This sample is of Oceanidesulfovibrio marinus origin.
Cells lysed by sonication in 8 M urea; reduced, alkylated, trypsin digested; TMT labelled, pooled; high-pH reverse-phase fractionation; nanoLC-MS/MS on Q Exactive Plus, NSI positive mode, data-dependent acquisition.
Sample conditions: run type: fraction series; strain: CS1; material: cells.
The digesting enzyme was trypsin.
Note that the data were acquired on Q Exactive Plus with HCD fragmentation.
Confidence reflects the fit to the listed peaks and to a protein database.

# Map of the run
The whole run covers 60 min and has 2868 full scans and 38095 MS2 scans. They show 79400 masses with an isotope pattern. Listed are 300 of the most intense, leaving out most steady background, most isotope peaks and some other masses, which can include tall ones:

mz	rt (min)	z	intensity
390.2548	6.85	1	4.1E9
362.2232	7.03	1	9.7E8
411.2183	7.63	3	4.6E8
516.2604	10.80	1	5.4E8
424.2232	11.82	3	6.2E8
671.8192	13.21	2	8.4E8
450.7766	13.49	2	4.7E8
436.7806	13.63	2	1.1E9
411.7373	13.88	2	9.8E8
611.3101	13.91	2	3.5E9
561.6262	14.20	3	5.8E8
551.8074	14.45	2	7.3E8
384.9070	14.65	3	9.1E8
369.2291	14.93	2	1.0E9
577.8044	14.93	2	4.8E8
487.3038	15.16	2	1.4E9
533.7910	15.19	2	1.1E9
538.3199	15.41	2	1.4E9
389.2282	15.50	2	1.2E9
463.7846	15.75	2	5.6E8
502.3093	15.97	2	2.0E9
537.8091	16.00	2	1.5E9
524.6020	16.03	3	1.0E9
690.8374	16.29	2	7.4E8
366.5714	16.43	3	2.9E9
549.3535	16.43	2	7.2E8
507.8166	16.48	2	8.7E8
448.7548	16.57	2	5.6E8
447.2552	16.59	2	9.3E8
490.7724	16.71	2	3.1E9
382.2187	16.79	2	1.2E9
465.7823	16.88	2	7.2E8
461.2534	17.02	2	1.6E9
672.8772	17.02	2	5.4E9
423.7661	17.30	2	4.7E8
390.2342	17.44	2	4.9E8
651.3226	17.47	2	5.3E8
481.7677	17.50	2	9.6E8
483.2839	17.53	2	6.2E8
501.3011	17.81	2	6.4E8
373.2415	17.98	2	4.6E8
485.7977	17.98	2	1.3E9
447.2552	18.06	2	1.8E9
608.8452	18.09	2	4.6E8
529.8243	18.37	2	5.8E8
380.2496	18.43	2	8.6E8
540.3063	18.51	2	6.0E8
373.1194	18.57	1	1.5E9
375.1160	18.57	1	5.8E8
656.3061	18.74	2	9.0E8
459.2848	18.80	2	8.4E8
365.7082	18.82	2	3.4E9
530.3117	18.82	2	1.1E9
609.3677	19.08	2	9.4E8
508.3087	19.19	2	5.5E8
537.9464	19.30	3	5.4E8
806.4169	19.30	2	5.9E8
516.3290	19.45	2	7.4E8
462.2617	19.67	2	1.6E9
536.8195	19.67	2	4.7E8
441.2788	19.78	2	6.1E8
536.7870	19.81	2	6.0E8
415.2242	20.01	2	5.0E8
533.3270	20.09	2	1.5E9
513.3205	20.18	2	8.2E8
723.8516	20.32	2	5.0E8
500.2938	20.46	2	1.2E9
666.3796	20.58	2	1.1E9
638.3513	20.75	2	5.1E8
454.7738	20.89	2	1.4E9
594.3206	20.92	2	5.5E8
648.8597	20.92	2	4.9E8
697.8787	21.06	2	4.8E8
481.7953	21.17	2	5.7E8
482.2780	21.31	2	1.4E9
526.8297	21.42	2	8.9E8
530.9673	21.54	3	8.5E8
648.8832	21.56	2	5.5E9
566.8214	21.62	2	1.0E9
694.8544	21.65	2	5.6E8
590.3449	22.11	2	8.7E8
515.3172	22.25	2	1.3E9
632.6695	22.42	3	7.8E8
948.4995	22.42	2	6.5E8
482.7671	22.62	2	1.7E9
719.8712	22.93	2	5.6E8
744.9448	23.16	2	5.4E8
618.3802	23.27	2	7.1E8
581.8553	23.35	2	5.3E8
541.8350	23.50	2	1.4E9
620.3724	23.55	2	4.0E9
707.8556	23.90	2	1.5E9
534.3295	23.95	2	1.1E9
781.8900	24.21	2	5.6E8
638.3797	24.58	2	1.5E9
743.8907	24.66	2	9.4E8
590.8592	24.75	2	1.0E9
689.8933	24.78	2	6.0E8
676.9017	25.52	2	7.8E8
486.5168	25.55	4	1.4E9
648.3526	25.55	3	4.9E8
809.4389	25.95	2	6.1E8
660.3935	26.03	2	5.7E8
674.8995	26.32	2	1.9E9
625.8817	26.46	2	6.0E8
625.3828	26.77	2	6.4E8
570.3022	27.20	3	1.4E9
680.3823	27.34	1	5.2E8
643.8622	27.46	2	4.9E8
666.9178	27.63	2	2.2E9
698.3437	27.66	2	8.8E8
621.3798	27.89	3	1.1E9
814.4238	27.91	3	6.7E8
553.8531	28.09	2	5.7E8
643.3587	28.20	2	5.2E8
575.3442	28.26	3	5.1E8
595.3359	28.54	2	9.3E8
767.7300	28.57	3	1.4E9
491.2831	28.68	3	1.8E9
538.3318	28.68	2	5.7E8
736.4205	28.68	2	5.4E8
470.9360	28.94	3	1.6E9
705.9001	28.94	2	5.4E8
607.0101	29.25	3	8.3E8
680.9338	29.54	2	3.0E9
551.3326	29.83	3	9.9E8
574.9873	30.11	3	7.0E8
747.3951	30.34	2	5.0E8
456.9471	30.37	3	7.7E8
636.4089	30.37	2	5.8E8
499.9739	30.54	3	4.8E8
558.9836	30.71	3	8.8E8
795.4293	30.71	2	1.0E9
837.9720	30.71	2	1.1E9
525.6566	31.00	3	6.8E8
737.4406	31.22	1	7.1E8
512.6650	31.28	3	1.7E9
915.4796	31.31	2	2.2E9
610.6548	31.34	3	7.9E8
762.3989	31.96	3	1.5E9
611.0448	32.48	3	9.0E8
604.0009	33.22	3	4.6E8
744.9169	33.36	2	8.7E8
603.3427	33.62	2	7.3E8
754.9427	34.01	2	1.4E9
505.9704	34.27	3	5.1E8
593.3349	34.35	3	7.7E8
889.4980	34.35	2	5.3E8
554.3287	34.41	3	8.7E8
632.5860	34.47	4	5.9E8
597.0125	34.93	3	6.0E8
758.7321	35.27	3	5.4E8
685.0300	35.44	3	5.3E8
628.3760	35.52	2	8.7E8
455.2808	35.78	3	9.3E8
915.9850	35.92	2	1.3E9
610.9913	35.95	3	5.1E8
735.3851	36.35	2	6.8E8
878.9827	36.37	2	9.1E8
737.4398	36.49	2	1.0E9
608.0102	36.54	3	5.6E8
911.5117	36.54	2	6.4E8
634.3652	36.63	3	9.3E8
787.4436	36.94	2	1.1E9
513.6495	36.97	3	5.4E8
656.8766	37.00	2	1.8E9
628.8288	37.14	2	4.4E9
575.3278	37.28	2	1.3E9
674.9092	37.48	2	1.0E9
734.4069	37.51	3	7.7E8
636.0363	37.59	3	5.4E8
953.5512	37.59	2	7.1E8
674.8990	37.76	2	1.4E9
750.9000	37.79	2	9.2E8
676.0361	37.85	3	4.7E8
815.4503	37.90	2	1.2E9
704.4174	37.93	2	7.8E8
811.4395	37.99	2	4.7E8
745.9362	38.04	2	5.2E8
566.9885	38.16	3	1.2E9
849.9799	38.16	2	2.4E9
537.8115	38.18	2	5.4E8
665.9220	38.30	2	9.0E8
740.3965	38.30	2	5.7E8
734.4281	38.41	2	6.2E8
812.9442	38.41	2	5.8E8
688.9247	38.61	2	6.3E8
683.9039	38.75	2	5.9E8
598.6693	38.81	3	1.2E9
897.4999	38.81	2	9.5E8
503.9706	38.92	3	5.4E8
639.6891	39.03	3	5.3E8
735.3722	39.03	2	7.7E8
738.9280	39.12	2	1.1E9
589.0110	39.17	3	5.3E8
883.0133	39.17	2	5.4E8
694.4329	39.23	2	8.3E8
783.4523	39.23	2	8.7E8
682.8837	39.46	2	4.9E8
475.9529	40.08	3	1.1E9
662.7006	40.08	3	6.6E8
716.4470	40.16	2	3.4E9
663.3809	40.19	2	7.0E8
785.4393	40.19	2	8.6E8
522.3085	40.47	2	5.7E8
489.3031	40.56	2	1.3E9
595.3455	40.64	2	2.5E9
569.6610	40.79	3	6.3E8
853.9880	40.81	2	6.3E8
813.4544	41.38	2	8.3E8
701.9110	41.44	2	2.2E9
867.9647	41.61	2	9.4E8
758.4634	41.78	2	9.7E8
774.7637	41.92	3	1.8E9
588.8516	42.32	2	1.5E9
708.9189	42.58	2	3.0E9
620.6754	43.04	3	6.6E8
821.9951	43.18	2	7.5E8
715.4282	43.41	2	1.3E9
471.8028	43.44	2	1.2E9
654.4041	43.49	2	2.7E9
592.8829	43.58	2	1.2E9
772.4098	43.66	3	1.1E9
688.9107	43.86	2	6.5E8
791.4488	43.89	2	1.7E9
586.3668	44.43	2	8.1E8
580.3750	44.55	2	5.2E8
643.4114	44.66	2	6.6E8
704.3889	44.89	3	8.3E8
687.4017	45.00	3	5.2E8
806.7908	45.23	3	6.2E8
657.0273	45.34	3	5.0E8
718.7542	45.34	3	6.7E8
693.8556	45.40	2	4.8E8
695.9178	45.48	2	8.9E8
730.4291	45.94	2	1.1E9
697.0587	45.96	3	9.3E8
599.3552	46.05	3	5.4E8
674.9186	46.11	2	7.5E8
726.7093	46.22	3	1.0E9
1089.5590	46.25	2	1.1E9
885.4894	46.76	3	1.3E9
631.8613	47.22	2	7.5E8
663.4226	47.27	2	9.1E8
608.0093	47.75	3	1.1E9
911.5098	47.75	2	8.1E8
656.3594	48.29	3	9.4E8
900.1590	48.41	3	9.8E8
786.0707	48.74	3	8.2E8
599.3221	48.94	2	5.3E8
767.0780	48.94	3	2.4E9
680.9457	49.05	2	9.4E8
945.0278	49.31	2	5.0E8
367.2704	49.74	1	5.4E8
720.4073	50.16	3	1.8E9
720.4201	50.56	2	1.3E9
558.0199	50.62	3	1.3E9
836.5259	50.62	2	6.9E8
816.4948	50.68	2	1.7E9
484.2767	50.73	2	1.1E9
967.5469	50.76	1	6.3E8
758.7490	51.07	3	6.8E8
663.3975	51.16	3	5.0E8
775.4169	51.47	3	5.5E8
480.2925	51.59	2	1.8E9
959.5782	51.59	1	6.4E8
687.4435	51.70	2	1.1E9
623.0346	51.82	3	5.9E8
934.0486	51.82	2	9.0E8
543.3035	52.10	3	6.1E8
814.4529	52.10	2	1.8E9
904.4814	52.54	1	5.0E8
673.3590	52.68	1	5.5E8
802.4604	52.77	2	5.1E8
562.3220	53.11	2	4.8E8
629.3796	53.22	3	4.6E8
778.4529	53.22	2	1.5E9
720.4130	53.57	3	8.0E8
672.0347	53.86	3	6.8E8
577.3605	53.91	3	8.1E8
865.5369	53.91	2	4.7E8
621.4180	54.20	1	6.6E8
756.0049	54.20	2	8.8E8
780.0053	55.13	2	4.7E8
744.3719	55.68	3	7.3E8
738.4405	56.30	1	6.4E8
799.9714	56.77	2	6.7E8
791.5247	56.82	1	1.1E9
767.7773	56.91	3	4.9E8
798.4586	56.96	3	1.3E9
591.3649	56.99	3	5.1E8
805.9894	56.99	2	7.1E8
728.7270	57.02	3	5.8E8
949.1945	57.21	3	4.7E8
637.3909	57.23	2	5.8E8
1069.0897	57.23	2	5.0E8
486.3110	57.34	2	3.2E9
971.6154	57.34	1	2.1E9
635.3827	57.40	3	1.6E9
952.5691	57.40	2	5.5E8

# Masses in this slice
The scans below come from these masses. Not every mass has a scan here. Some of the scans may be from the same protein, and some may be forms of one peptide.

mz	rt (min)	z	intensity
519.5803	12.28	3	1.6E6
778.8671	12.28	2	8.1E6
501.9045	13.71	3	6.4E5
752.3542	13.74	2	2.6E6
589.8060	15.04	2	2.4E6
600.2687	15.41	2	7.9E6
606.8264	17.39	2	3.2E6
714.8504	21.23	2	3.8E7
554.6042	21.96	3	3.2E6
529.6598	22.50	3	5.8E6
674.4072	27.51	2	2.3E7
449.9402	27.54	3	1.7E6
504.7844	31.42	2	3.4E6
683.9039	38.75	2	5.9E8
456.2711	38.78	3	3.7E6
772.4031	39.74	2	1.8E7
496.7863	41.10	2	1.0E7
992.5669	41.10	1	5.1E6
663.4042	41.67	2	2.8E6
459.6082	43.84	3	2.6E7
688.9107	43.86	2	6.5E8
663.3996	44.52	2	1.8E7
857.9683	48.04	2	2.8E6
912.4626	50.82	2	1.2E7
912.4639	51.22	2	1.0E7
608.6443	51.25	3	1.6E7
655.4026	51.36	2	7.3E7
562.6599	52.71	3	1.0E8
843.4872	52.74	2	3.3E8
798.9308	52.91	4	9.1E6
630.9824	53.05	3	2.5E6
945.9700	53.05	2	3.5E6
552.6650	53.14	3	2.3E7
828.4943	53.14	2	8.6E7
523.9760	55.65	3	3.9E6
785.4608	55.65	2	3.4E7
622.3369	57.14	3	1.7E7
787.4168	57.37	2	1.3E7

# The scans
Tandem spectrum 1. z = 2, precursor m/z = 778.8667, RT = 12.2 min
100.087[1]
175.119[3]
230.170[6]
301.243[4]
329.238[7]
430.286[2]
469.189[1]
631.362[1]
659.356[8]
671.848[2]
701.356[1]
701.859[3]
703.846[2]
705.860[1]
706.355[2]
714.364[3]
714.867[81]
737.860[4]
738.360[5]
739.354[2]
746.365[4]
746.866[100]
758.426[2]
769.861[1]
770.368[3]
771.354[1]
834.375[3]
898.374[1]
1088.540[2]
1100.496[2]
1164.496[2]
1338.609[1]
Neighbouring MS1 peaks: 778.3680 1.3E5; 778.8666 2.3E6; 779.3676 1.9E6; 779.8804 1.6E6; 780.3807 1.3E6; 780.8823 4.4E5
Candidate: [TMT6plex]-VTNDVSNEM[Oxidation]M[Oxidation]R (fairly high)
Matched peaks:
- y1, 175.119
- tag ion, 230.170
- a1, 301.243
- b1, 329.238
- b2, 430.286
- y3, 469.189
- a4, 631.362
- b4, 659.356
- parent-CH4SO^2, 746.866
- b5, 758.426
- parent-H2O^2, 769.861
- y7-CH4SO, 834.375
- y7, 898.374
- b8, 1088.540
- y10-CH4SO, 1164.496

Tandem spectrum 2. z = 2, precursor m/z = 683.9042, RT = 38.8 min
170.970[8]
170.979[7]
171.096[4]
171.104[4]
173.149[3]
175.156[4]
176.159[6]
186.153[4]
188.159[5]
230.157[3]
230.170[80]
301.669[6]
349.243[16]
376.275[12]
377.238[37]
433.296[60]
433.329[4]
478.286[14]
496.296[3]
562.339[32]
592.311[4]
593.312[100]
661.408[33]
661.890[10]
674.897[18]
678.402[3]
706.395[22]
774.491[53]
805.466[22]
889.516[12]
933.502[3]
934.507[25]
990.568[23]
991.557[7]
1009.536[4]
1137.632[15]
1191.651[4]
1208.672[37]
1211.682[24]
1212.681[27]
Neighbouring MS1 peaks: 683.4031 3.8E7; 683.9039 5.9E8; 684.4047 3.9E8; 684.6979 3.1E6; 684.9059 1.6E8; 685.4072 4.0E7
Candidate: [TMT6plex]-FTDIVEGK[TMT6plex] (high)
Matched peaks:
- tag ion, 230.170
- a1, 349.243
- y1, 376.275
- b1, 377.238
- y2, 433.296
- b2, 478.286
- y3, 562.339
- b3, 593.312
- y4, 661.408
- parent-H2O^2, 674.897
- a4, 678.402
- b4, 706.395
- y5, 774.491
- b5, 805.466
- y6, 889.516
- b6, 934.507
- y7, 990.568

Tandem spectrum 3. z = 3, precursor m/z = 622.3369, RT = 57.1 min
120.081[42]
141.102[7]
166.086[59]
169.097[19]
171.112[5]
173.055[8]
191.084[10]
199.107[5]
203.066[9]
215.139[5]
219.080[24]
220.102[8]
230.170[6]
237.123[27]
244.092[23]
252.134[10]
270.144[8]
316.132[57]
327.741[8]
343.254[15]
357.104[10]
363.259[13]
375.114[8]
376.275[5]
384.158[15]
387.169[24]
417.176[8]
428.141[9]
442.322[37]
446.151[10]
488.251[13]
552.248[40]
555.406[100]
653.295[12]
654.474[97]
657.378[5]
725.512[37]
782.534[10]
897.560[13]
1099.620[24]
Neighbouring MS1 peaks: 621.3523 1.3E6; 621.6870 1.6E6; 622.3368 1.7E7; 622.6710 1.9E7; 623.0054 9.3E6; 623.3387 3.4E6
Candidate: [TMT6plex]-LVLVAGDSDLTPAM[Oxidation]AF (high)
Matched peaks:
- immonium F, 120.081
- internal-PA-CO, 141.102
- y1, 166.086
- internal-PA, 169.097
- internal-VA, 171.112
- internal-GD, 173.055
- internal-AM[Oxidation]-CO, 191.084
- internal-TP, 199.107
- internal-DS, 203.066
- internal-LT, 215.139
- internal-AM[Oxidation], 219.080
- tag ion, 230.170
- y2, 237.123
- internal-AGD, 244.092
- internal-TPA-H2O, 252.134
- internal-TPA, 270.144
- internal-PAM[Oxidation], 316.132
- b1, 343.254
- internal-GDSD, 375.114
- y3, 384.158
- internal-PAM[Oxidation]A, 387.169
- internal-TPAM[Oxidation], 417.176
- b2, 442.322
- y5-CH4SO, 488.251
- y5, 552.248
- b3, 555.406
- y6, 653.295
- b4, 654.474
- b5, 725.512
- b6, 782.534
- b7, 897.560
- b9, 1099.620

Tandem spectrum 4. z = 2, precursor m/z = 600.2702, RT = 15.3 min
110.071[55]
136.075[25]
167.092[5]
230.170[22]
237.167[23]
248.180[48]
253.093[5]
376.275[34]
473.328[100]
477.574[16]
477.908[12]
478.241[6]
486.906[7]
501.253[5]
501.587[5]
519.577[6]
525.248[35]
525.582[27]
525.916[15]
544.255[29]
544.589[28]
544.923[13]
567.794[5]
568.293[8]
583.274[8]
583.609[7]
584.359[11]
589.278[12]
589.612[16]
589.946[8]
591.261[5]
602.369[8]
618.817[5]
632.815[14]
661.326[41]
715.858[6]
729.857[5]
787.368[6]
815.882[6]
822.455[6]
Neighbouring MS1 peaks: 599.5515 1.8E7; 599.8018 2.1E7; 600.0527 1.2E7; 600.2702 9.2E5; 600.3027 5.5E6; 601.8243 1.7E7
Candidate: QGVC[Carbamidomethyl]SLC[Carbamidomethyl]YGR (low)
Matched peaks:
- immonium Y, 136.075
- parent-H2O^2, 591.261

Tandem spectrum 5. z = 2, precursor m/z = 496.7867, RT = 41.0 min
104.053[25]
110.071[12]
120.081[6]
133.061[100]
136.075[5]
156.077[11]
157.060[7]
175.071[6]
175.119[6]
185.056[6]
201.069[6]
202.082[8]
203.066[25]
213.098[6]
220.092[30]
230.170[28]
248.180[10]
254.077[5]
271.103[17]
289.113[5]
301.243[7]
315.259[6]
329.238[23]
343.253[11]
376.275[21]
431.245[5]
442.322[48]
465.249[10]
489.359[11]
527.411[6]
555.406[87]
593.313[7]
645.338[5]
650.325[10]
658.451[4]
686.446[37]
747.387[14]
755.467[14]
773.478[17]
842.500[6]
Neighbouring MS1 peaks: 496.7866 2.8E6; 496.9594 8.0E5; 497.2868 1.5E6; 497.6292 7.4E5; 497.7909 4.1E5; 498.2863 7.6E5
Candidate: [TMT6plex]-VLLMSSN (high)
Matched peaks:
- immonium M, 104.053
- y1, 133.061
- internal-SS-H2O, 157.060
- internal-SS, 175.071
- y2-H2O, 202.082
- y2-NH3, 203.066
- y2, 220.092
- tag ion, 230.170
- y3-H2O, 289.113
- a1, 301.243
- b1, 329.238
- b2, 442.322
- a3, 527.411
- b3, 555.406
- a4, 658.451
- b4, 686.446
- b5-H2O, 755.467
- b5, 773.478
- b6-H2O, 842.500

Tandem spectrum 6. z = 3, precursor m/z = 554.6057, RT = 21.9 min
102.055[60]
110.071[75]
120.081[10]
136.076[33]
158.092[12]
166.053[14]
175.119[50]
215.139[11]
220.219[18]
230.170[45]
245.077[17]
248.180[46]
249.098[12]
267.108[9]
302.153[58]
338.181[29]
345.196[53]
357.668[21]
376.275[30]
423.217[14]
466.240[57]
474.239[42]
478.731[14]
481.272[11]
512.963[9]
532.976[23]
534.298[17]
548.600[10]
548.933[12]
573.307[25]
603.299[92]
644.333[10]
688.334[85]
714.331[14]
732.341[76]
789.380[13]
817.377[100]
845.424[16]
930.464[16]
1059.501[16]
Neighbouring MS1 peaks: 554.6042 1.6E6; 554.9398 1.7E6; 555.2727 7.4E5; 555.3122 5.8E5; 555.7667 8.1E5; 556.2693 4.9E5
Candidate: [TMT6plex]-N[Deamidated]EVDEIEHQYR (high)
Matched peaks:
- immonium E, 102.055
- immonium H, 110.071
- immonium Y, 136.076
- y1-NH3, 158.092
- y1, 175.119
- tag ion, 230.170
- internal-DE, 245.077
- internal-EH-H2O, 249.098
- internal-EH, 267.108
- y4^2, 302.153
- y2, 338.181
- b1, 345.196
- y5-H2O^2, 357.668
- y6^2, 423.217
- y3, 466.240
- b2, 474.239
- y7-H2O^2, 478.731
- parent-H2O^3, 548.600
- parent-NH3^3, 548.933
- b3, 573.307
- y4, 603.299
- b4, 688.334
- y5-H2O, 714.331
- y5, 732.341
- a5, 789.380
- b5, 817.377
- y6, 845.424
- b6, 930.464
- b7, 1059.501

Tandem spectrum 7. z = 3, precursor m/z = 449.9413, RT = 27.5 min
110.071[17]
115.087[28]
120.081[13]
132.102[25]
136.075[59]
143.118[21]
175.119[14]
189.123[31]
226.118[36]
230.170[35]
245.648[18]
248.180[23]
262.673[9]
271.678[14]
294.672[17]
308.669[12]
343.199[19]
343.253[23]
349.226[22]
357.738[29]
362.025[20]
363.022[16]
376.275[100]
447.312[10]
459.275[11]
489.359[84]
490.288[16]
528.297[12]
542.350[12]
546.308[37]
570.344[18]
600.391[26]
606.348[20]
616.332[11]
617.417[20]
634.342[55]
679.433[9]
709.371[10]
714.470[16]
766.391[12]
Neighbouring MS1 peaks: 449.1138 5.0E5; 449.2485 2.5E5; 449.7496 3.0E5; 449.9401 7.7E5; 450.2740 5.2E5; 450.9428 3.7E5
Candidate: [TMT6plex]-IM[Oxidation]GSPQLK[TMT6plex] (high)
Matched peaks:
- internal-PQ, 226.118
- tag ion, 230.170
- b1, 343.253
- y4-NH3^2, 349.226
- y4^2, 357.738
- y1, 376.275
- y2, 489.359
- b2, 490.288
- b4-CH4SO, 570.344
- y3-NH3, 600.391
- a4, 606.348
- b4-H2O, 616.332
- y3, 617.417
- b4, 634.342
- y4, 714.470

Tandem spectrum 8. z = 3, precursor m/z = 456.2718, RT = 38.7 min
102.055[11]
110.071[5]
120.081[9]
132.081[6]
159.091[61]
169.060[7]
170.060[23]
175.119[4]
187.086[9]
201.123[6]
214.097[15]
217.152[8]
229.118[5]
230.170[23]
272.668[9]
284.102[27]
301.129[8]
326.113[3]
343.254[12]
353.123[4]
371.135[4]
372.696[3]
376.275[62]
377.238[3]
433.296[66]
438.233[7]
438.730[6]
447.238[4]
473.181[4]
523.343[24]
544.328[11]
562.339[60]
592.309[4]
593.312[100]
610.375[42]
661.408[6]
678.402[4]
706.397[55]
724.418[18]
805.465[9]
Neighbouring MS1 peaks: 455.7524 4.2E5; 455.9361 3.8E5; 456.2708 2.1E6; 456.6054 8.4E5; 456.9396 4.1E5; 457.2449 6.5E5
The same neutral mass as scan 2, in a different charge state and at about the same time. Shared peaks include scan 2's b1, b3, b4, b5, y1, y2, y3 and y4.
Candidate: [TMT6plex]-FTDIVEGK[TMT6plex] (high)
Matched peaks:
- immonium E, 102.055
- immonium F, 120.081
- internal-DI-CO, 201.123
- y2^2, 217.152
- internal-DI, 229.118
- tag ion, 230.170
- y3-H2O^2, 272.668
- y1, 376.275
- b1, 377.238
- y2, 433.296
- y3-H2O, 544.328
- y3, 562.339
- b3, 593.312
- y4, 661.408
- a4, 678.402
- b4, 706.397
- b5, 805.465

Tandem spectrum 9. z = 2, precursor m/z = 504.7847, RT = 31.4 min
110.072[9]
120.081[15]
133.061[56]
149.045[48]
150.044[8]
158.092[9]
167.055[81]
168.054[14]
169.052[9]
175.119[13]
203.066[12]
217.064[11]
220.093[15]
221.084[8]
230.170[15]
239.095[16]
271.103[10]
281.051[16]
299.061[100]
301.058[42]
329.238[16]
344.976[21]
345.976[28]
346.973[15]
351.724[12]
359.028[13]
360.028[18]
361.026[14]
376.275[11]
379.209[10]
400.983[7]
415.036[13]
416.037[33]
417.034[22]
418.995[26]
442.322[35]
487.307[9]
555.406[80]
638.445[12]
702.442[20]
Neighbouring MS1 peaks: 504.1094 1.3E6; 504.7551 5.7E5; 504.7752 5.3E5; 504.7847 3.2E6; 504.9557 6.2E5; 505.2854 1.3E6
Relative to scan 5, the neutral mass is about 16.00 Da heavier. Shared peaks include scan 5's b1, b2, b3, y1 and y2. Shifted by that mass: that scan's b4 to 702.442.
Candidate: [TMT6plex]-VLLM[Oxidation]SSN (high)
Matched peaks:
- y1, 133.061
- y2-NH3, 203.066
- y2, 220.093
- tag ion, 230.170
- b1, 329.238
- b2, 442.322
- b3, 555.406
- b4-CH4SO, 638.445
- b4, 702.442

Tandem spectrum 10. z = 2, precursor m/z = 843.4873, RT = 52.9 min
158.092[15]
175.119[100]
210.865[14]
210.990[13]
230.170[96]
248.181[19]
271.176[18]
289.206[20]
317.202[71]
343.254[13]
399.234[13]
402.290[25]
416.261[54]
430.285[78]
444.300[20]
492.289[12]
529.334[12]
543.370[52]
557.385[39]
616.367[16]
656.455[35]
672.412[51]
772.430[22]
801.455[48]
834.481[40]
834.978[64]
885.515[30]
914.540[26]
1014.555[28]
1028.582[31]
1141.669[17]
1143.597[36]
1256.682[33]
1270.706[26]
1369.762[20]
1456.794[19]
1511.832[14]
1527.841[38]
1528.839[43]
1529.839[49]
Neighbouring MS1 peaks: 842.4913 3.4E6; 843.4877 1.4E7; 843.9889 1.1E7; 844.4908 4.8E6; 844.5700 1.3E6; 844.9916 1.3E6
Candidate: [TMT6plex]-SLLEELNLEQLR (high)
Matched peaks:
- y1-NH3, 158.092
- y1, 175.119
- tag ion, 230.170
- y2-NH3, 271.176
- a1, 289.206
- b1, 317.202
- y3-NH3, 399.234
- a2, 402.290
- y3, 416.261
- b2, 430.285
- b3, 543.370
- b4, 672.412
- y6, 772.430
- b5, 801.455
- parent-H2O^2, 834.481
- parent-NH3^2, 834.978
- y7, 885.515
- b6, 914.540
- y8, 1014.555
- b7, 1028.582
- b8, 1141.669
- y9, 1143.597
- y10, 1256.682
- b9, 1270.706
- y11, 1369.762

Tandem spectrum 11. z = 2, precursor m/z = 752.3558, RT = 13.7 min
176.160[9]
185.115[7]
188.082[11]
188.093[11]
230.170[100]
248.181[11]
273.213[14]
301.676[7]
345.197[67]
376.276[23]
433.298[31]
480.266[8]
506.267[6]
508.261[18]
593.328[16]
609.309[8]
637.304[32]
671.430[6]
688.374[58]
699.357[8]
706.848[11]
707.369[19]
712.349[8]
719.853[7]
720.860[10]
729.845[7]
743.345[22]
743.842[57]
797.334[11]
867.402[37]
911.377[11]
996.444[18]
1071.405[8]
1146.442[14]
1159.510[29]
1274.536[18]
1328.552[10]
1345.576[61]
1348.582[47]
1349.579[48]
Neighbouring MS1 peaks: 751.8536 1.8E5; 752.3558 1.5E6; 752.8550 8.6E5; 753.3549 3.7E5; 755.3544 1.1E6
Candidate: [TMT6plex]-DYEC[Carbamidomethyl]NC[Carbamidomethyl]GK[TMT6plex] (high)
Matched peaks:
- tag ion, 230.170
- b1, 345.197
- y1, 376.276
- y2, 433.298
- a2, 480.266
- b2, 508.261
- y3, 593.328
- a3, 609.309
- b3, 637.304
- y4, 707.369
- parent-H2O^2, 743.345
- parent-NH3^2, 743.842
- b4, 797.334
- y5, 867.402
- b5, 911.377
- y6, 996.444
- b6, 1071.405
- y7, 1159.510

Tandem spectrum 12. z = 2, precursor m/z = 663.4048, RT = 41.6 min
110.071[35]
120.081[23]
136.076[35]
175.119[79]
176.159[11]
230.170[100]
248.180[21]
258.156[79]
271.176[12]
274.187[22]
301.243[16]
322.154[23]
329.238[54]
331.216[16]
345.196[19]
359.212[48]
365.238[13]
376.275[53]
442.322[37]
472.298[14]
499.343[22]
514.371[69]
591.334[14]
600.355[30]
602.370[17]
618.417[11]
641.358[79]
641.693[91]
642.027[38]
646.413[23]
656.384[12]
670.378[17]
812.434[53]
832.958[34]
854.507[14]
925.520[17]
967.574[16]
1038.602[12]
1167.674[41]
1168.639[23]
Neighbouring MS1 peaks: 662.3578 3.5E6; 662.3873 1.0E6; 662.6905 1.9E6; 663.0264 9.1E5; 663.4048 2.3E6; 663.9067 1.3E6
Candidate: [TMT6plex]-ELGAPDIIIR (high)
Matched peaks:
- y1, 175.119
- tag ion, 230.170
- y2-NH3, 271.176
- a1, 331.216
- b1, 359.212
- b2, 472.298
- y4, 514.371
- b4, 600.355
- b6, 812.434
- y8, 854.507
- b7, 925.520
- b8, 1038.602

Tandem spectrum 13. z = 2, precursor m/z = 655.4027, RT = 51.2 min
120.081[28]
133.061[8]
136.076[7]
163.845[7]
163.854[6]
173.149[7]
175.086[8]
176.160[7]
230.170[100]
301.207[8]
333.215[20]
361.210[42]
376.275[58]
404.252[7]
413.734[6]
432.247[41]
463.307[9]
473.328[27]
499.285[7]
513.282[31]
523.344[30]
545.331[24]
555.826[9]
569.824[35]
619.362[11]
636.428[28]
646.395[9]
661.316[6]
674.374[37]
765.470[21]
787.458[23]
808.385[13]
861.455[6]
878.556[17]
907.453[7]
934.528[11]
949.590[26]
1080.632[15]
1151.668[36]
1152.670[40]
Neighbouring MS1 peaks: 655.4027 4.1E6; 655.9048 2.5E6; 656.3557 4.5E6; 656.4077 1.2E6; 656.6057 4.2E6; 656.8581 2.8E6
Candidate: [TMT6plex]-MALELFK[TMT6plex] (high)
Matched peaks:
- immonium F, 120.081
- tag ion, 230.170
- a1, 333.215
- b1, 361.210
- y1, 376.275
- a2, 404.252
- b2, 432.247
- y2, 523.344
- b3, 545.331
- y3, 636.428
- parent-H2O^2, 646.395
- b4, 674.374
- y4, 765.470
- b5, 787.458
- y5, 878.556
- b6, 934.528
- y6, 949.590

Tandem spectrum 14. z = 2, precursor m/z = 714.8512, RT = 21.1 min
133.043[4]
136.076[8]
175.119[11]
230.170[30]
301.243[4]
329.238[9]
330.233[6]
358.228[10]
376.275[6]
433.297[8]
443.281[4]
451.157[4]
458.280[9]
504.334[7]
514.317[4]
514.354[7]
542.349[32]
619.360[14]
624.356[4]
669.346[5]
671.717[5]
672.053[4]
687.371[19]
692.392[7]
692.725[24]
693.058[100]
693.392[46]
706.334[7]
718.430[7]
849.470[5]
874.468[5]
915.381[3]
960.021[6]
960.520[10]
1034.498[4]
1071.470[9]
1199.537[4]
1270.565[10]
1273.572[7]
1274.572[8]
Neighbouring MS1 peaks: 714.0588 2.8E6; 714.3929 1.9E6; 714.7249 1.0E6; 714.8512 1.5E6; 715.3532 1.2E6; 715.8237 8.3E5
Candidate: [TMT6plex]-QGVC[Carbamidomethyl]SLC[Carbamidomethyl]YGR (fairly high)
Matched peaks:
- immonium C(cam), 133.043
- immonium Y, 136.076
- y1, 175.119
- tag ion, 230.170
- a1, 330.233
- b1, 358.228
- b3, 514.317
- parent-NH3^2, 706.334
- b6, 874.468
- y7, 915.381
- b7, 1034.498
- y9, 1071.470

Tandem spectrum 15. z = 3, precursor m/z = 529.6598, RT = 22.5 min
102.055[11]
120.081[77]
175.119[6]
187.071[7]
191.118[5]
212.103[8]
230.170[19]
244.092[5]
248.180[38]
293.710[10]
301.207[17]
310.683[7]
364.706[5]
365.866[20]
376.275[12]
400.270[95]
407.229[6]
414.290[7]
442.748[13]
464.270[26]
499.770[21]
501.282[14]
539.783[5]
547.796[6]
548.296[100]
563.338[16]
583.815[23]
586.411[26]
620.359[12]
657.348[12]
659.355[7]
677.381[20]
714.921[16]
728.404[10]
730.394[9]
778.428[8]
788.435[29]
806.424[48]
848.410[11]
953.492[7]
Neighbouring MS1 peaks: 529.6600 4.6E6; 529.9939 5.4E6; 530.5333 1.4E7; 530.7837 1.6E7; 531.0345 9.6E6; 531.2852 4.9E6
Candidate: [TMT6plex]-AITGTN[Deamidated]GRPLK[TMT6plex] (high)
Matched peaks:
- tag ion, 230.170
- y3^2, 293.710
- b1, 301.207
- y1, 376.275
- y5^2, 400.270
- b2, 414.290
- b8^2, 501.282
- y3, 586.411
- b6, 788.435

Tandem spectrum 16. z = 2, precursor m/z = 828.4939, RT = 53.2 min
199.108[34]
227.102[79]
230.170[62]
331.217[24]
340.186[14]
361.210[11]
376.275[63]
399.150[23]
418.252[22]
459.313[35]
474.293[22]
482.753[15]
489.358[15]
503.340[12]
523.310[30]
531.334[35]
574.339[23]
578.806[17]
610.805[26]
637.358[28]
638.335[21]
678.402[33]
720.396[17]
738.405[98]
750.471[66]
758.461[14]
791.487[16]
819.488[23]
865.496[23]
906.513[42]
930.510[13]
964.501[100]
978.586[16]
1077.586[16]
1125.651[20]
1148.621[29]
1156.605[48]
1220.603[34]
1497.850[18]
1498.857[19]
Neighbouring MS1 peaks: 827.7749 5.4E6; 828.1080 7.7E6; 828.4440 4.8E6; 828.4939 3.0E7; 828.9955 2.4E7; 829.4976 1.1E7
Candidate: [TMT6plex]-TSIFIDGGFLK[TMT6plex] (high)
Matched peaks:
- tag ion, 230.170
- b1, 331.217
- y1, 376.275
- b2, 418.252
- y2, 489.358
- a3, 503.340
- b3, 531.334
- b4, 678.402
- y5, 750.471
- b5, 791.487
- parent-H2O^2, 819.488
- y6, 865.496
- b6, 906.513
- y7, 978.586
- y8, 1125.651

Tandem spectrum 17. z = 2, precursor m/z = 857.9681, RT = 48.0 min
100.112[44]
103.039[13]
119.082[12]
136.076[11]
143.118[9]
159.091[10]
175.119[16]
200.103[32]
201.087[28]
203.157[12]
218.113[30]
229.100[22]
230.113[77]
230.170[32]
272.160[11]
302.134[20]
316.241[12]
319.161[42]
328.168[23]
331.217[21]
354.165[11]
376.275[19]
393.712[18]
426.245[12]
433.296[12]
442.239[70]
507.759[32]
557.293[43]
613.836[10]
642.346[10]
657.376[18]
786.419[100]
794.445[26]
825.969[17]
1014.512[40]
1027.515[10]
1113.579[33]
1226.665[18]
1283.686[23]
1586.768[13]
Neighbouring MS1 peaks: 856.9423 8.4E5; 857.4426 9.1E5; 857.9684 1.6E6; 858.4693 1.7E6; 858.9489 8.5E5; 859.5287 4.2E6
Candidate: [TMT6plex]-TPASAEPMVLGITQA (high)
Matched peaks:
- y2-H2O, 200.103
- y2-NH3, 201.087
- y2, 218.113
- internal-ASA, 230.113
- tag ion, 230.170
- internal-GIT, 272.160
- y3-NH3, 302.134
- y3, 319.161
- internal-PMV, 328.168
- b1, 331.217
- b5, 657.376
- b6, 786.419
- b8, 1014.512
- b9, 1113.579
- b10, 1226.665
- b11, 1283.686

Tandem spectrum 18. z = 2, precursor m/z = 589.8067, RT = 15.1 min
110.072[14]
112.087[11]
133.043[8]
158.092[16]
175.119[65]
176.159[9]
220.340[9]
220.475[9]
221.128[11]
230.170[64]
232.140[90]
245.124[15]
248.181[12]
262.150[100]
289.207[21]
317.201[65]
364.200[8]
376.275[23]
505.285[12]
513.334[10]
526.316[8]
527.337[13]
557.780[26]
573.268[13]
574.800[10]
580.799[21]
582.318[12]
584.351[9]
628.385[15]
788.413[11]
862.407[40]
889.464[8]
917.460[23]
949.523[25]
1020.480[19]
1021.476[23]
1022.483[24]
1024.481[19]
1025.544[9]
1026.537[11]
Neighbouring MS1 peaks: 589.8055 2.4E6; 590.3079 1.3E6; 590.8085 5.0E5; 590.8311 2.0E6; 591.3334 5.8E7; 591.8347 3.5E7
Candidate: [TMT6plex]-SPLTC[Carbamidomethyl]Q[Deamidated]SR (high)
Matched peaks:
- immonium R-NH3, 112.087
- immonium C(cam), 133.043
- y1-NH3, 158.092
- y1, 175.119
- tag ion, 230.170
- y2-NH3, 245.124
- y2, 262.150
- a1, 289.207
- b1, 317.201
- b3, 527.337
- parent-H2O^2, 580.799
- b4, 628.385
- b5, 788.413
- y7, 862.407
- a6, 889.464
- b6, 917.460

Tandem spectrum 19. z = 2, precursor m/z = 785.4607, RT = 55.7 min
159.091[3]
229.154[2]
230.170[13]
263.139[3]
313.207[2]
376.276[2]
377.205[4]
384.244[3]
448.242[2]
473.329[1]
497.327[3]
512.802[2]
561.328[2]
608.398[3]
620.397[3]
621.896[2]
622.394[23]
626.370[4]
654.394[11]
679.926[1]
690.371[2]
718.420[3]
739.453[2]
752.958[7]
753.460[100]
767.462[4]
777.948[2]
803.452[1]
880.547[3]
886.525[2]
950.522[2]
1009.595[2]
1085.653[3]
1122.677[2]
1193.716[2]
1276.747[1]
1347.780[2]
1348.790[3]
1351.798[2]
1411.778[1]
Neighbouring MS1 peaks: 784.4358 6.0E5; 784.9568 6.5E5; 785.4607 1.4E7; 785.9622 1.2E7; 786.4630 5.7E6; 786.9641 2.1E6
Candidate: [TMT6plex]-M[Oxidation]ALELFK[TMT6plex]PF (high)
Matched peaks:
- tag ion, 230.170
- y2, 263.139
- b1, 377.205
- b2-CH4SO, 384.244
- b2, 448.242
- b3-CH4SO, 497.327
- b3, 561.328
- y3, 620.397
- b4-CH4SO, 626.370
- b7^2, 654.394
- b4, 690.371
- b5-CH4SO, 739.453
- parent-CH4SO^2, 753.460
- y4, 767.462
- b5, 803.452
- y5, 880.547
- b6-CH4SO, 886.525
- b6, 950.522
- y6, 1009.595
- y7, 1122.677
- y8, 1193.716

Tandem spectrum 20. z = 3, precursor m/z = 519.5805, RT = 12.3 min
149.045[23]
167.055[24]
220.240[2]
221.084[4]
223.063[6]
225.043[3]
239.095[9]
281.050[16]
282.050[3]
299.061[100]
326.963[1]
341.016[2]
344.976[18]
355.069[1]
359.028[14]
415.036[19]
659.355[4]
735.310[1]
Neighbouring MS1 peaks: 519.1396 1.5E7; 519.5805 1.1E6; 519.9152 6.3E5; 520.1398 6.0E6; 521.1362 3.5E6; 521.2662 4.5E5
Candidate: [TMT6plex]-VTNDVSNEM[Oxidation]M[Oxidation]R (low)
Matched peaks:
- b4, 659.355
- y6-CH4SO, 735.310

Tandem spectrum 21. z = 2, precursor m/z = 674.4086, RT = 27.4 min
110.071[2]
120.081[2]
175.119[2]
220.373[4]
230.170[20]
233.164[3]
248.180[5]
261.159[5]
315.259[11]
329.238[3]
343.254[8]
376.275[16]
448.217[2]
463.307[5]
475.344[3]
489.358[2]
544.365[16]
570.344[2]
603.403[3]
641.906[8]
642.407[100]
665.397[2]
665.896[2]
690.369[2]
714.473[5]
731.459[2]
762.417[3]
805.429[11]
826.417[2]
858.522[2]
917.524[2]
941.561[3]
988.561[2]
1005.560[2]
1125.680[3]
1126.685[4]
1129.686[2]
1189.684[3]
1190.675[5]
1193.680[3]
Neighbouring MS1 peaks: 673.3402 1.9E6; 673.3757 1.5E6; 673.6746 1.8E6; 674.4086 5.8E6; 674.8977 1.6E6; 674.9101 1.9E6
The same neutral mass as scan 7, in a different charge state and at about the same time. Recurring here: that scan's b1, y1, y2 and y4.
Candidate: [TMT6plex]-IM[Oxidation]GSPQLK[TMT6plex] (high)
Matched peaks:
- tag ion, 230.170
- a1, 315.259
- b1, 343.254
- y1, 376.275
- y2, 489.358
- b4-CH4SO, 570.344
- parent-CH4SO^2, 642.407
- parent-H2O^2, 665.397
- parent-NH3^2, 665.896
- y4, 714.473
- y6, 858.522
- y7-CH4SO, 941.561
- y7, 1005.560

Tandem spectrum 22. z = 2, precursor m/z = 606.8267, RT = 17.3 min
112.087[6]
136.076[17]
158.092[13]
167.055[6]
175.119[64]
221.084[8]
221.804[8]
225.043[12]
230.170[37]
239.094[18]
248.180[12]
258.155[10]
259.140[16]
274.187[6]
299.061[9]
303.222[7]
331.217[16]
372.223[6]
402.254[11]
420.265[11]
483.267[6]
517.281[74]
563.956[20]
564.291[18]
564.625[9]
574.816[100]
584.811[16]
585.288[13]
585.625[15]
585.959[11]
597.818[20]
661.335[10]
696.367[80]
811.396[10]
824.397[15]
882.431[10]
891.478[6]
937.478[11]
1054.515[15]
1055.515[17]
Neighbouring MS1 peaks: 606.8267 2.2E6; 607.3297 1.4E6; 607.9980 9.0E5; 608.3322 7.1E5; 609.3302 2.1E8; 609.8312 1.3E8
Candidate: [TMT6plex]-TAN[Deamidated]SGYLTR (high)
Matched peaks:
- immonium R-NH3, 112.087
- immonium Y, 136.076
- y1-NH3, 158.092
- y1, 175.119
- tag ion, 230.170
- y2-H2O, 258.155
- y2-NH3, 259.140
- a1, 303.222
- b1, 331.217
- y3-NH3, 372.223
- b2, 402.254
- b3, 517.281
- parent-H2O^2, 597.818
- b5, 661.335
- y6, 696.367
- y7, 811.396
- b6, 824.397
- y8, 882.431
- b7, 937.478

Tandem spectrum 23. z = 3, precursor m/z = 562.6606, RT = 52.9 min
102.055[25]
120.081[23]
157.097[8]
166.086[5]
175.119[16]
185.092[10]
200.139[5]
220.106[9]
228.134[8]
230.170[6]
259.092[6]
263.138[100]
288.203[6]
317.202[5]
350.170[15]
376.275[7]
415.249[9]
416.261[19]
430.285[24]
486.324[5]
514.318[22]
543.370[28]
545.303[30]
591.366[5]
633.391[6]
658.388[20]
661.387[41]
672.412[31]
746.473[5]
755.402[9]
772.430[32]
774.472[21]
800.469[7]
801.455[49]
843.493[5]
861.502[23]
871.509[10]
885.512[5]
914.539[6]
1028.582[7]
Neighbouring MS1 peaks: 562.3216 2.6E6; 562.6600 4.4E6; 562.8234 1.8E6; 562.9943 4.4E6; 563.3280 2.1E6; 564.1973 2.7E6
Same neutral mass as scan 10, in a different charge state and at about the same time. Recurring here: scan 10's b4, b5, b6, b7, y1, y3, y6 and y7.
Candidate: [TMT6plex]-SLLEELNLEQLR (high)
Matched peaks:
- immonium E, 102.055
- y1, 175.119
- internal-LN-CO, 200.139
- internal-LN, 228.134
- tag ion, 230.170
- internal-EE, 259.092
- y2, 288.203
- b1, 317.202
- y3, 416.261
- b2, 430.285
- b3, 543.370
- y4, 545.303
- y5, 658.388
- b4, 672.412
- y6-NH3, 755.402
- y6, 772.430
- b5, 801.455
- y7, 885.512
- b6, 914.539
- b7, 1028.582

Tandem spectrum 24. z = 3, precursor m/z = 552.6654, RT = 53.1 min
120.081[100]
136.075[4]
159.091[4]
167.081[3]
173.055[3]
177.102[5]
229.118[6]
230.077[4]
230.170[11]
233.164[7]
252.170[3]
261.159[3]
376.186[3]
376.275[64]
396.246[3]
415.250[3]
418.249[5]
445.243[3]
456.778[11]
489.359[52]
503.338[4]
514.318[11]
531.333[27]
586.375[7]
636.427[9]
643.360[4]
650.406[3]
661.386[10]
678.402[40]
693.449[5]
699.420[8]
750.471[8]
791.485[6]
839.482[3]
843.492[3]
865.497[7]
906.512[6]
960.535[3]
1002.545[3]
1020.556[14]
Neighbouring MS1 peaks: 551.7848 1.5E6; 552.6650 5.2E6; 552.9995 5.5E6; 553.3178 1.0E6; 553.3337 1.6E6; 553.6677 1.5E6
The same neutral mass as scan 16, at another charge and at about the same time. Recurring here: that scan's b3, b4, b5, b6, y1, y2, y5 and y6.
Candidate: [TMT6plex]-TSIFIDGGFLK[TMT6plex] (high)
Matched peaks:
- immonium F, 120.081
- internal-DG, 173.055
- internal-ID, 229.118
- internal-DGG, 230.077
- tag ion, 230.170
- internal-IF-CO, 233.164
- internal-IF, 261.159
- internal-FID, 376.186
- y1, 376.275
- b2, 418.249
- y2, 489.359
- a3, 503.338
- b3, 531.333
- y3, 636.427
- a4, 650.406
- b4, 678.402
- y4, 693.449
- y5, 750.471
- b5, 791.485
- y6, 865.497
- b6, 906.512
- b8-H2O, 1002.545
- b8, 1020.556

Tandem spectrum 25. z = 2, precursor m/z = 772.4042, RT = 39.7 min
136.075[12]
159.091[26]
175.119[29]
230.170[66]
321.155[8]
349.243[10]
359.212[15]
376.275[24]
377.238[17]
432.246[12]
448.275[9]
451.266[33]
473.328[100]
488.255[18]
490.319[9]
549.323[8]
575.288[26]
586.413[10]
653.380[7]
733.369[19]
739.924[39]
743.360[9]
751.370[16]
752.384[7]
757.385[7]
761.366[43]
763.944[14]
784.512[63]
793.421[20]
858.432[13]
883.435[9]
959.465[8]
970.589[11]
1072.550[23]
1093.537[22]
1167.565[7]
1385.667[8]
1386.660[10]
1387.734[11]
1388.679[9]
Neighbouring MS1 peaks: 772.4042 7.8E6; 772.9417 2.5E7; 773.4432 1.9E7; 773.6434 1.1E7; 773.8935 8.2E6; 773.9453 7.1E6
Candidate: [TMT6plex]-FATSDLNDLYR (high)
Matched peaks:
- immonium Y, 136.075
- y1, 175.119
- tag ion, 230.170
- y2-NH3, 321.155
- a1, 349.243
- b1, 377.238
- b2, 448.275
- y3, 451.266
- b3, 549.323
- b5-H2O, 733.369
- y6, 793.421
- b8, 1093.537
- y10, 1167.565
Probably co-isolated: [TMT6plex]-EESWPTLPK[TMT6plex] [z=2] - y1 376.275, y2 473.328, b2 488.255, b3 575.288, y3 586.413, b4 761.366, y5 784.512, b6 959.465, y6 970.589, b7 1072.550

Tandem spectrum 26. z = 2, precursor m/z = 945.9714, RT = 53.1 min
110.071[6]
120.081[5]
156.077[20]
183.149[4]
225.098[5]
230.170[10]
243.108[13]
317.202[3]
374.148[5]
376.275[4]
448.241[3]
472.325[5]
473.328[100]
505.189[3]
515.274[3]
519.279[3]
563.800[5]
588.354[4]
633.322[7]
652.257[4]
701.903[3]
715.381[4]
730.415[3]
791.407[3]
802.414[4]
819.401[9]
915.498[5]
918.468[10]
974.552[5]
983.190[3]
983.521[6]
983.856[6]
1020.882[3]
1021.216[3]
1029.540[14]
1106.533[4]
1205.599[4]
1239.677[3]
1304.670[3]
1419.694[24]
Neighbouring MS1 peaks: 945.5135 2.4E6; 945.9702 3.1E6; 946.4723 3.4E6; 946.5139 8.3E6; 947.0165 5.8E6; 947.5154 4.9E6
Candidate: [TMT6plex]-EENISLNPIFMMSH (high)
Matched peaks:
- immonium H, 110.071
- immonium F, 120.081
- y1, 156.077
- y2-H2O, 225.098
- tag ion, 230.170
- y2, 243.108
- y3, 374.148
- y4, 505.189
- y5, 652.257
- b4, 715.381
- b5, 802.414
- b6, 915.498
- b7, 1029.540
- b9, 1239.677

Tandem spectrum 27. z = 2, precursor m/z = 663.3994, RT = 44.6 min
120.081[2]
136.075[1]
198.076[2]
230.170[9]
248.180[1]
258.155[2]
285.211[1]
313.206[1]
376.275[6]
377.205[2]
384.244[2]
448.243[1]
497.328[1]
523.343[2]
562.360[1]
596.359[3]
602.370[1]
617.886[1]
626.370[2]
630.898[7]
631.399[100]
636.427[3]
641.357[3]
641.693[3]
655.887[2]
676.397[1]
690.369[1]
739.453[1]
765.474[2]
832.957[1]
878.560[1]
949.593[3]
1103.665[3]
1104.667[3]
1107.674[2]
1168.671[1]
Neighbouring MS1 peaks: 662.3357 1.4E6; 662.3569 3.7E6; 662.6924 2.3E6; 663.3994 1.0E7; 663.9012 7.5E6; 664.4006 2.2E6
Compared with scan 13, this peptide measures about 15.99 Da heavier. Shared peaks include that scan's y1, y2, y3, y4, y5 and y6. Shifted by that mass: scan 13's b1 to 377.205, b2 to 448.243, b4 to 690.369.
Candidate: [TMT6plex]-M[Oxidation]ALELFK[TMT6plex] (fairly high)
Matched peaks:
- immonium F, 120.081
- tag ion, 230.170
- y1, 376.275
- b1, 377.205
- b2-CH4SO, 384.244
- b2, 448.243
- b3-CH4SO, 497.328
- y2, 523.343
- b4-CH4SO, 626.370
- parent-CH4SO^2, 631.399
- y3, 636.427
- b4, 690.369
- b5-CH4SO, 739.453
- y4, 765.474
- y5, 878.560
- y6, 949.593

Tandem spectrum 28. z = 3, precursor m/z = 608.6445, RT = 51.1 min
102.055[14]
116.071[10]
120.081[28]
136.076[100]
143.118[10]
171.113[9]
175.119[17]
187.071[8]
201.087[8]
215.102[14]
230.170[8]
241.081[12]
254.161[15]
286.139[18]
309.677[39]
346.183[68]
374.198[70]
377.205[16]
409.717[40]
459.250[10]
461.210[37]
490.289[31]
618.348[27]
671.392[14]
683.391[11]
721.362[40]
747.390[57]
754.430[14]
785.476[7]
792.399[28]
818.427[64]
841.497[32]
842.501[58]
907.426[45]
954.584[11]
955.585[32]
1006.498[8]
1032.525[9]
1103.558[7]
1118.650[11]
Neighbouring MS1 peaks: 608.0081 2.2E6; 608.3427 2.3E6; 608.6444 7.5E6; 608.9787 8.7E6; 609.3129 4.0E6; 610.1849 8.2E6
Candidate: [TMT6plex]-M[Oxidation]LQEAVDALFDNGR (high)
Matched peaks:
- immonium E, 102.055
- immonium F, 120.081
- internal-AV-CO, 143.118
- internal-AV, 171.113
- y1, 175.119
- internal-DA, 187.071
- internal-EA, 201.087
- internal-VD, 215.102
- tag ion, 230.170
- internal-AVD, 286.139
- y3, 346.183
- b1, 377.205
- y4, 461.210
- b2, 490.289
- b3, 618.348
- b4-CH4SO, 683.391
- y6, 721.362
- b4, 747.390
- b5-CH4SO, 754.430
- y7, 792.399
- b5, 818.427
- y8, 907.426
- y9, 1006.498
- b7, 1032.525
- b8, 1103.558

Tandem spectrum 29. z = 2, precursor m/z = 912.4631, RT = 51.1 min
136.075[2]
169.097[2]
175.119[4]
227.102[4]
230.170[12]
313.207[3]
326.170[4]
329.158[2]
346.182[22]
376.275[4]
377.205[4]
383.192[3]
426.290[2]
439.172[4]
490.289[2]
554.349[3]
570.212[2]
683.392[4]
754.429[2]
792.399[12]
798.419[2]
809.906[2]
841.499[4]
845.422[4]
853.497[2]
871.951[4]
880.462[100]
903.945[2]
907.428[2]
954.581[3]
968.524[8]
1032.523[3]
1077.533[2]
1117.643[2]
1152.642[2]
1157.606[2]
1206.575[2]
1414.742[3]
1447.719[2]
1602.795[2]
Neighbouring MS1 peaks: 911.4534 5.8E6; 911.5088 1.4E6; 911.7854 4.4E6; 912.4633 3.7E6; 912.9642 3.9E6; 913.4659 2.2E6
Same neutral mass as scan 28, in a different charge state and at about the same time. Shared peaks include that scan's b1, b2, b7, y1, y3, y7 and y8.
Candidate: [TMT6plex]-M[Oxidation]LQEAVDALFDNGR (high)
Matched peaks:
- y1, 175.119
- tag ion, 230.170
- y3-NH3, 329.158
- y3, 346.182
- b1, 377.205
- b2-CH4SO, 426.290
- b2, 490.289
- b3-CH4SO, 554.349
- b4-CH4SO, 683.392
- b5-CH4SO, 754.429
- y7, 792.399
- b6-CH4SO, 853.497
- parent-CH4SO^2, 880.462
- parent-NH3^2, 903.945
- y8, 907.428
- b7-CH4SO, 968.524
- b7, 1032.523
- y10, 1077.533
- b9-CH4SO, 1152.642
- y11, 1206.575
- b11-CH4SO, 1414.742
- y13, 1447.719

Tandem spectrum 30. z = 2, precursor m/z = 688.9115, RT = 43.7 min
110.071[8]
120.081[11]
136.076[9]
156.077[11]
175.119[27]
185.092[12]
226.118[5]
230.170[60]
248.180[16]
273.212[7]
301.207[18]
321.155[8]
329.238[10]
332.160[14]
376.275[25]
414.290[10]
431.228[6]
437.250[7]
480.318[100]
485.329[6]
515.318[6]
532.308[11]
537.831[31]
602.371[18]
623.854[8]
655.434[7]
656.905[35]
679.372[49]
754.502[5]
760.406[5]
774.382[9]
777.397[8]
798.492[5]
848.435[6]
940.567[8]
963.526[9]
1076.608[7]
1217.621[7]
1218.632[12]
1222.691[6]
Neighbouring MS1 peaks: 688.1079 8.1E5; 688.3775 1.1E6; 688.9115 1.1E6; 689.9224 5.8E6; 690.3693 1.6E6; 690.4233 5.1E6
Candidate: [TMT6plex]-AIAGLVGEVYR (high)
Matched peaks:
- immonium Y, 136.076
- y1, 175.119
- tag ion, 230.170
- a1, 273.212
- b1, 301.207
- y2-NH3, 321.155
- b2, 414.290
- y3, 437.250
- b3, 485.329
- b5, 655.434
- b6, 754.502
- b8, 940.567
- y9, 963.526
- y10, 1076.608

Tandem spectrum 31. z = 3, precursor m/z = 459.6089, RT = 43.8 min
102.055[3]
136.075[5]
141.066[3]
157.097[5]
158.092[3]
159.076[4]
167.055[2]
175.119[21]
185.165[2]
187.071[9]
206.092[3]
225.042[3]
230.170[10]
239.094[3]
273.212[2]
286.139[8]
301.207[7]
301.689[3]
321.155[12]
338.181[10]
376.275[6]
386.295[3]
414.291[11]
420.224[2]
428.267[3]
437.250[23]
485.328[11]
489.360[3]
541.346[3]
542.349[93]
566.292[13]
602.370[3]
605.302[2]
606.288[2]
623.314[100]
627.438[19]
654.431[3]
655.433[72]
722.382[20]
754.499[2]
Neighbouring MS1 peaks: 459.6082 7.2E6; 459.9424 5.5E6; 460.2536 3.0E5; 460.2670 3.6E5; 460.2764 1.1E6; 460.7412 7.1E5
Same neutral mass as scan 30, in a different charge state and at about the same time. The peaks in common include that scan's b1, b2, b3, b5, b6, y1 and y3.
Candidate: [TMT6plex]-AIAGLVGEVYR (high)
Matched peaks:
- immonium E, 102.055
- immonium Y, 136.075
- internal-VG, 157.097
- y1-NH3, 158.092
- internal-GE-CO, 159.076
- y1, 175.119
- internal-GE, 187.071
- tag ion, 230.170
- a1, 273.212
- internal-VGE, 286.139
- b1, 301.207
- y2-NH3, 321.155
- y2, 338.181
- a2, 386.295
- b2, 414.291
- y3-NH3, 420.224
- y3, 437.250
- b3, 485.328
- b4, 542.349
- y4, 566.292
- y5-H2O, 605.302
- y5-NH3, 606.288
- y5, 623.314
- a5, 627.438
- b5, 655.433
- y6, 722.382
- b6, 754.499

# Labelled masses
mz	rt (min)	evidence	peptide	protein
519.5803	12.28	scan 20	[TMT6plex]-VTNDVSNEM[Oxidation]M[Oxidation]R (uncertain)	rpoC, if the peptide is right
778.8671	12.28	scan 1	[TMT6plex]-VTNDVSNEM[Oxidation]M[Oxidation]R	rpoC
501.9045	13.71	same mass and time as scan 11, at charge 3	[TMT6plex]-DYEC[Carbamidomethyl]NC[Carbamidomethyl]GK[TMT6plex]	rpoC
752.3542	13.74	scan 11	[TMT6plex]-DYEC[Carbamidomethyl]NC[Carbamidomethyl]GK[TMT6plex]	rpoC
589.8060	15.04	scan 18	[TMT6plex]-SPLTC[Carbamidomethyl]Q[Deamidated]SR	rpoC
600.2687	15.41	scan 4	QGVC[Carbamidomethyl]SLC[Carbamidomethyl]YGR (uncertain)	rpoC, if the peptide is right
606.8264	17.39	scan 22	[TMT6plex]-TAN[Deamidated]SGYLTR	rpoC
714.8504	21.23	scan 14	[TMT6plex]-QGVC[Carbamidomethyl]SLC[Carbamidomethyl]YGR	rpoC
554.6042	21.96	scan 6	[TMT6plex]-N[Deamidated]EVDEIEHQYR	rpoC
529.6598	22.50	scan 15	[TMT6plex]-AITGTN[Deamidated]GRPLK[TMT6plex]	rpoC
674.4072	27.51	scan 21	[TMT6plex]-IM[Oxidation]GSPQLK[TMT6plex]	NYN domain-containing protein (A0A6P1ZKG8)
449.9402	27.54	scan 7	[TMT6plex]-IM[Oxidation]GSPQLK[TMT6plex]	NYN domain-containing protein (A0A6P1ZKG8)
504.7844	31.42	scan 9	[TMT6plex]-VLLM[Oxidation]SSN	rpoC
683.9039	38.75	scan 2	[TMT6plex]-FTDIVEGK[TMT6plex]	rpoC
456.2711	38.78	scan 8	[TMT6plex]-FTDIVEGK[TMT6plex]	rpoC
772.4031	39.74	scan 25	[TMT6plex]-FATSDLNDLYR	rpoC
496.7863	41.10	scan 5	[TMT6plex]-VLLMSSN	rpoC
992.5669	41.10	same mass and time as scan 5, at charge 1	[TMT6plex]-VLLMSSN	rpoC
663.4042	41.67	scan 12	[TMT6plex]-ELGAPDIIIR	rpoC
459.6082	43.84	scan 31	[TMT6plex]-AIAGLVGEVYR	rpoC
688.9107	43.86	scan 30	[TMT6plex]-AIAGLVGEVYR	rpoC
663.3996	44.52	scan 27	[TMT6plex]-M[Oxidation]ALELFK[TMT6plex]	rpoC
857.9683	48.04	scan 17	[TMT6plex]-TPASAEPMVLGITQA	rpoC
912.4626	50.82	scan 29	[TMT6plex]-M[Oxidation]LQEAVDALFDNGR	rpoC
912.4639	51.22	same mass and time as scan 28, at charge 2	[TMT6plex]-M[Oxidation]LQEAVDALFDNGR	rpoC
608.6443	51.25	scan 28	[TMT6plex]-M[Oxidation]LQEAVDALFDNGR	rpoC
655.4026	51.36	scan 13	[TMT6plex]-MALELFK[TMT6plex]	rpoC
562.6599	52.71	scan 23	[TMT6plex]-SLLEELNLEQLR	rpoC
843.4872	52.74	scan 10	[TMT6plex]-SLLEELNLEQLR	rpoC
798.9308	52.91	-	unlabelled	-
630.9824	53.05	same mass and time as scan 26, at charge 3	[TMT6plex]-EENISLNPIFMMSH	rpoC
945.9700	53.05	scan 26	[TMT6plex]-EENISLNPIFMMSH	rpoC
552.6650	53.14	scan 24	[TMT6plex]-TSIFIDGGFLK[TMT6plex]	NYN domain-containing protein (A0A6P1ZKG8)
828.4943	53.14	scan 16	[TMT6plex]-TSIFIDGGFLK[TMT6plex]	NYN domain-containing protein (A0A6P1ZKG8)
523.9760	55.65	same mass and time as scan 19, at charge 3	[TMT6plex]-M[Oxidation]ALELFK[TMT6plex]PF	rpoC
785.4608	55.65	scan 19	[TMT6plex]-M[Oxidation]ALELFK[TMT6plex]PF	rpoC
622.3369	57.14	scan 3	[TMT6plex]-LVLVAGDSDLTPAM[Oxidation]AF	NYN domain-containing protein (A0A6P1ZKG8)
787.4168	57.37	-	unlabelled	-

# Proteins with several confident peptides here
- Scans 1, 2, 5, 6, 8, 9, 10, 11, 12, 13, 14, 15, 17, 18, 19, 22, 23, 25, 26, 27, 28, 29, 30 and 31: 18 peptides of DNA-directed RNA polymerase subunit beta' (rpoC, A0A6P1ZI03). These scans cover residues 72-79, 193-204, 266-276, 290-299, 304-317, 321-331, 378-386, 488-494, 593-603, 652-662, 682-692, 708-721, 784-792, 878-895, 1031-1038 and 1286-1300 of its 1384 residues. Scans 4 and 20 may belong here too.
- Scans 3, 7, 16, 21 and 24: 3 peptides of NYN domain-containing protein (DQK91_09150, A0A6P1ZKG8). These scans cover residues 47-57, 81-88 and 203-218 of its 251 residues.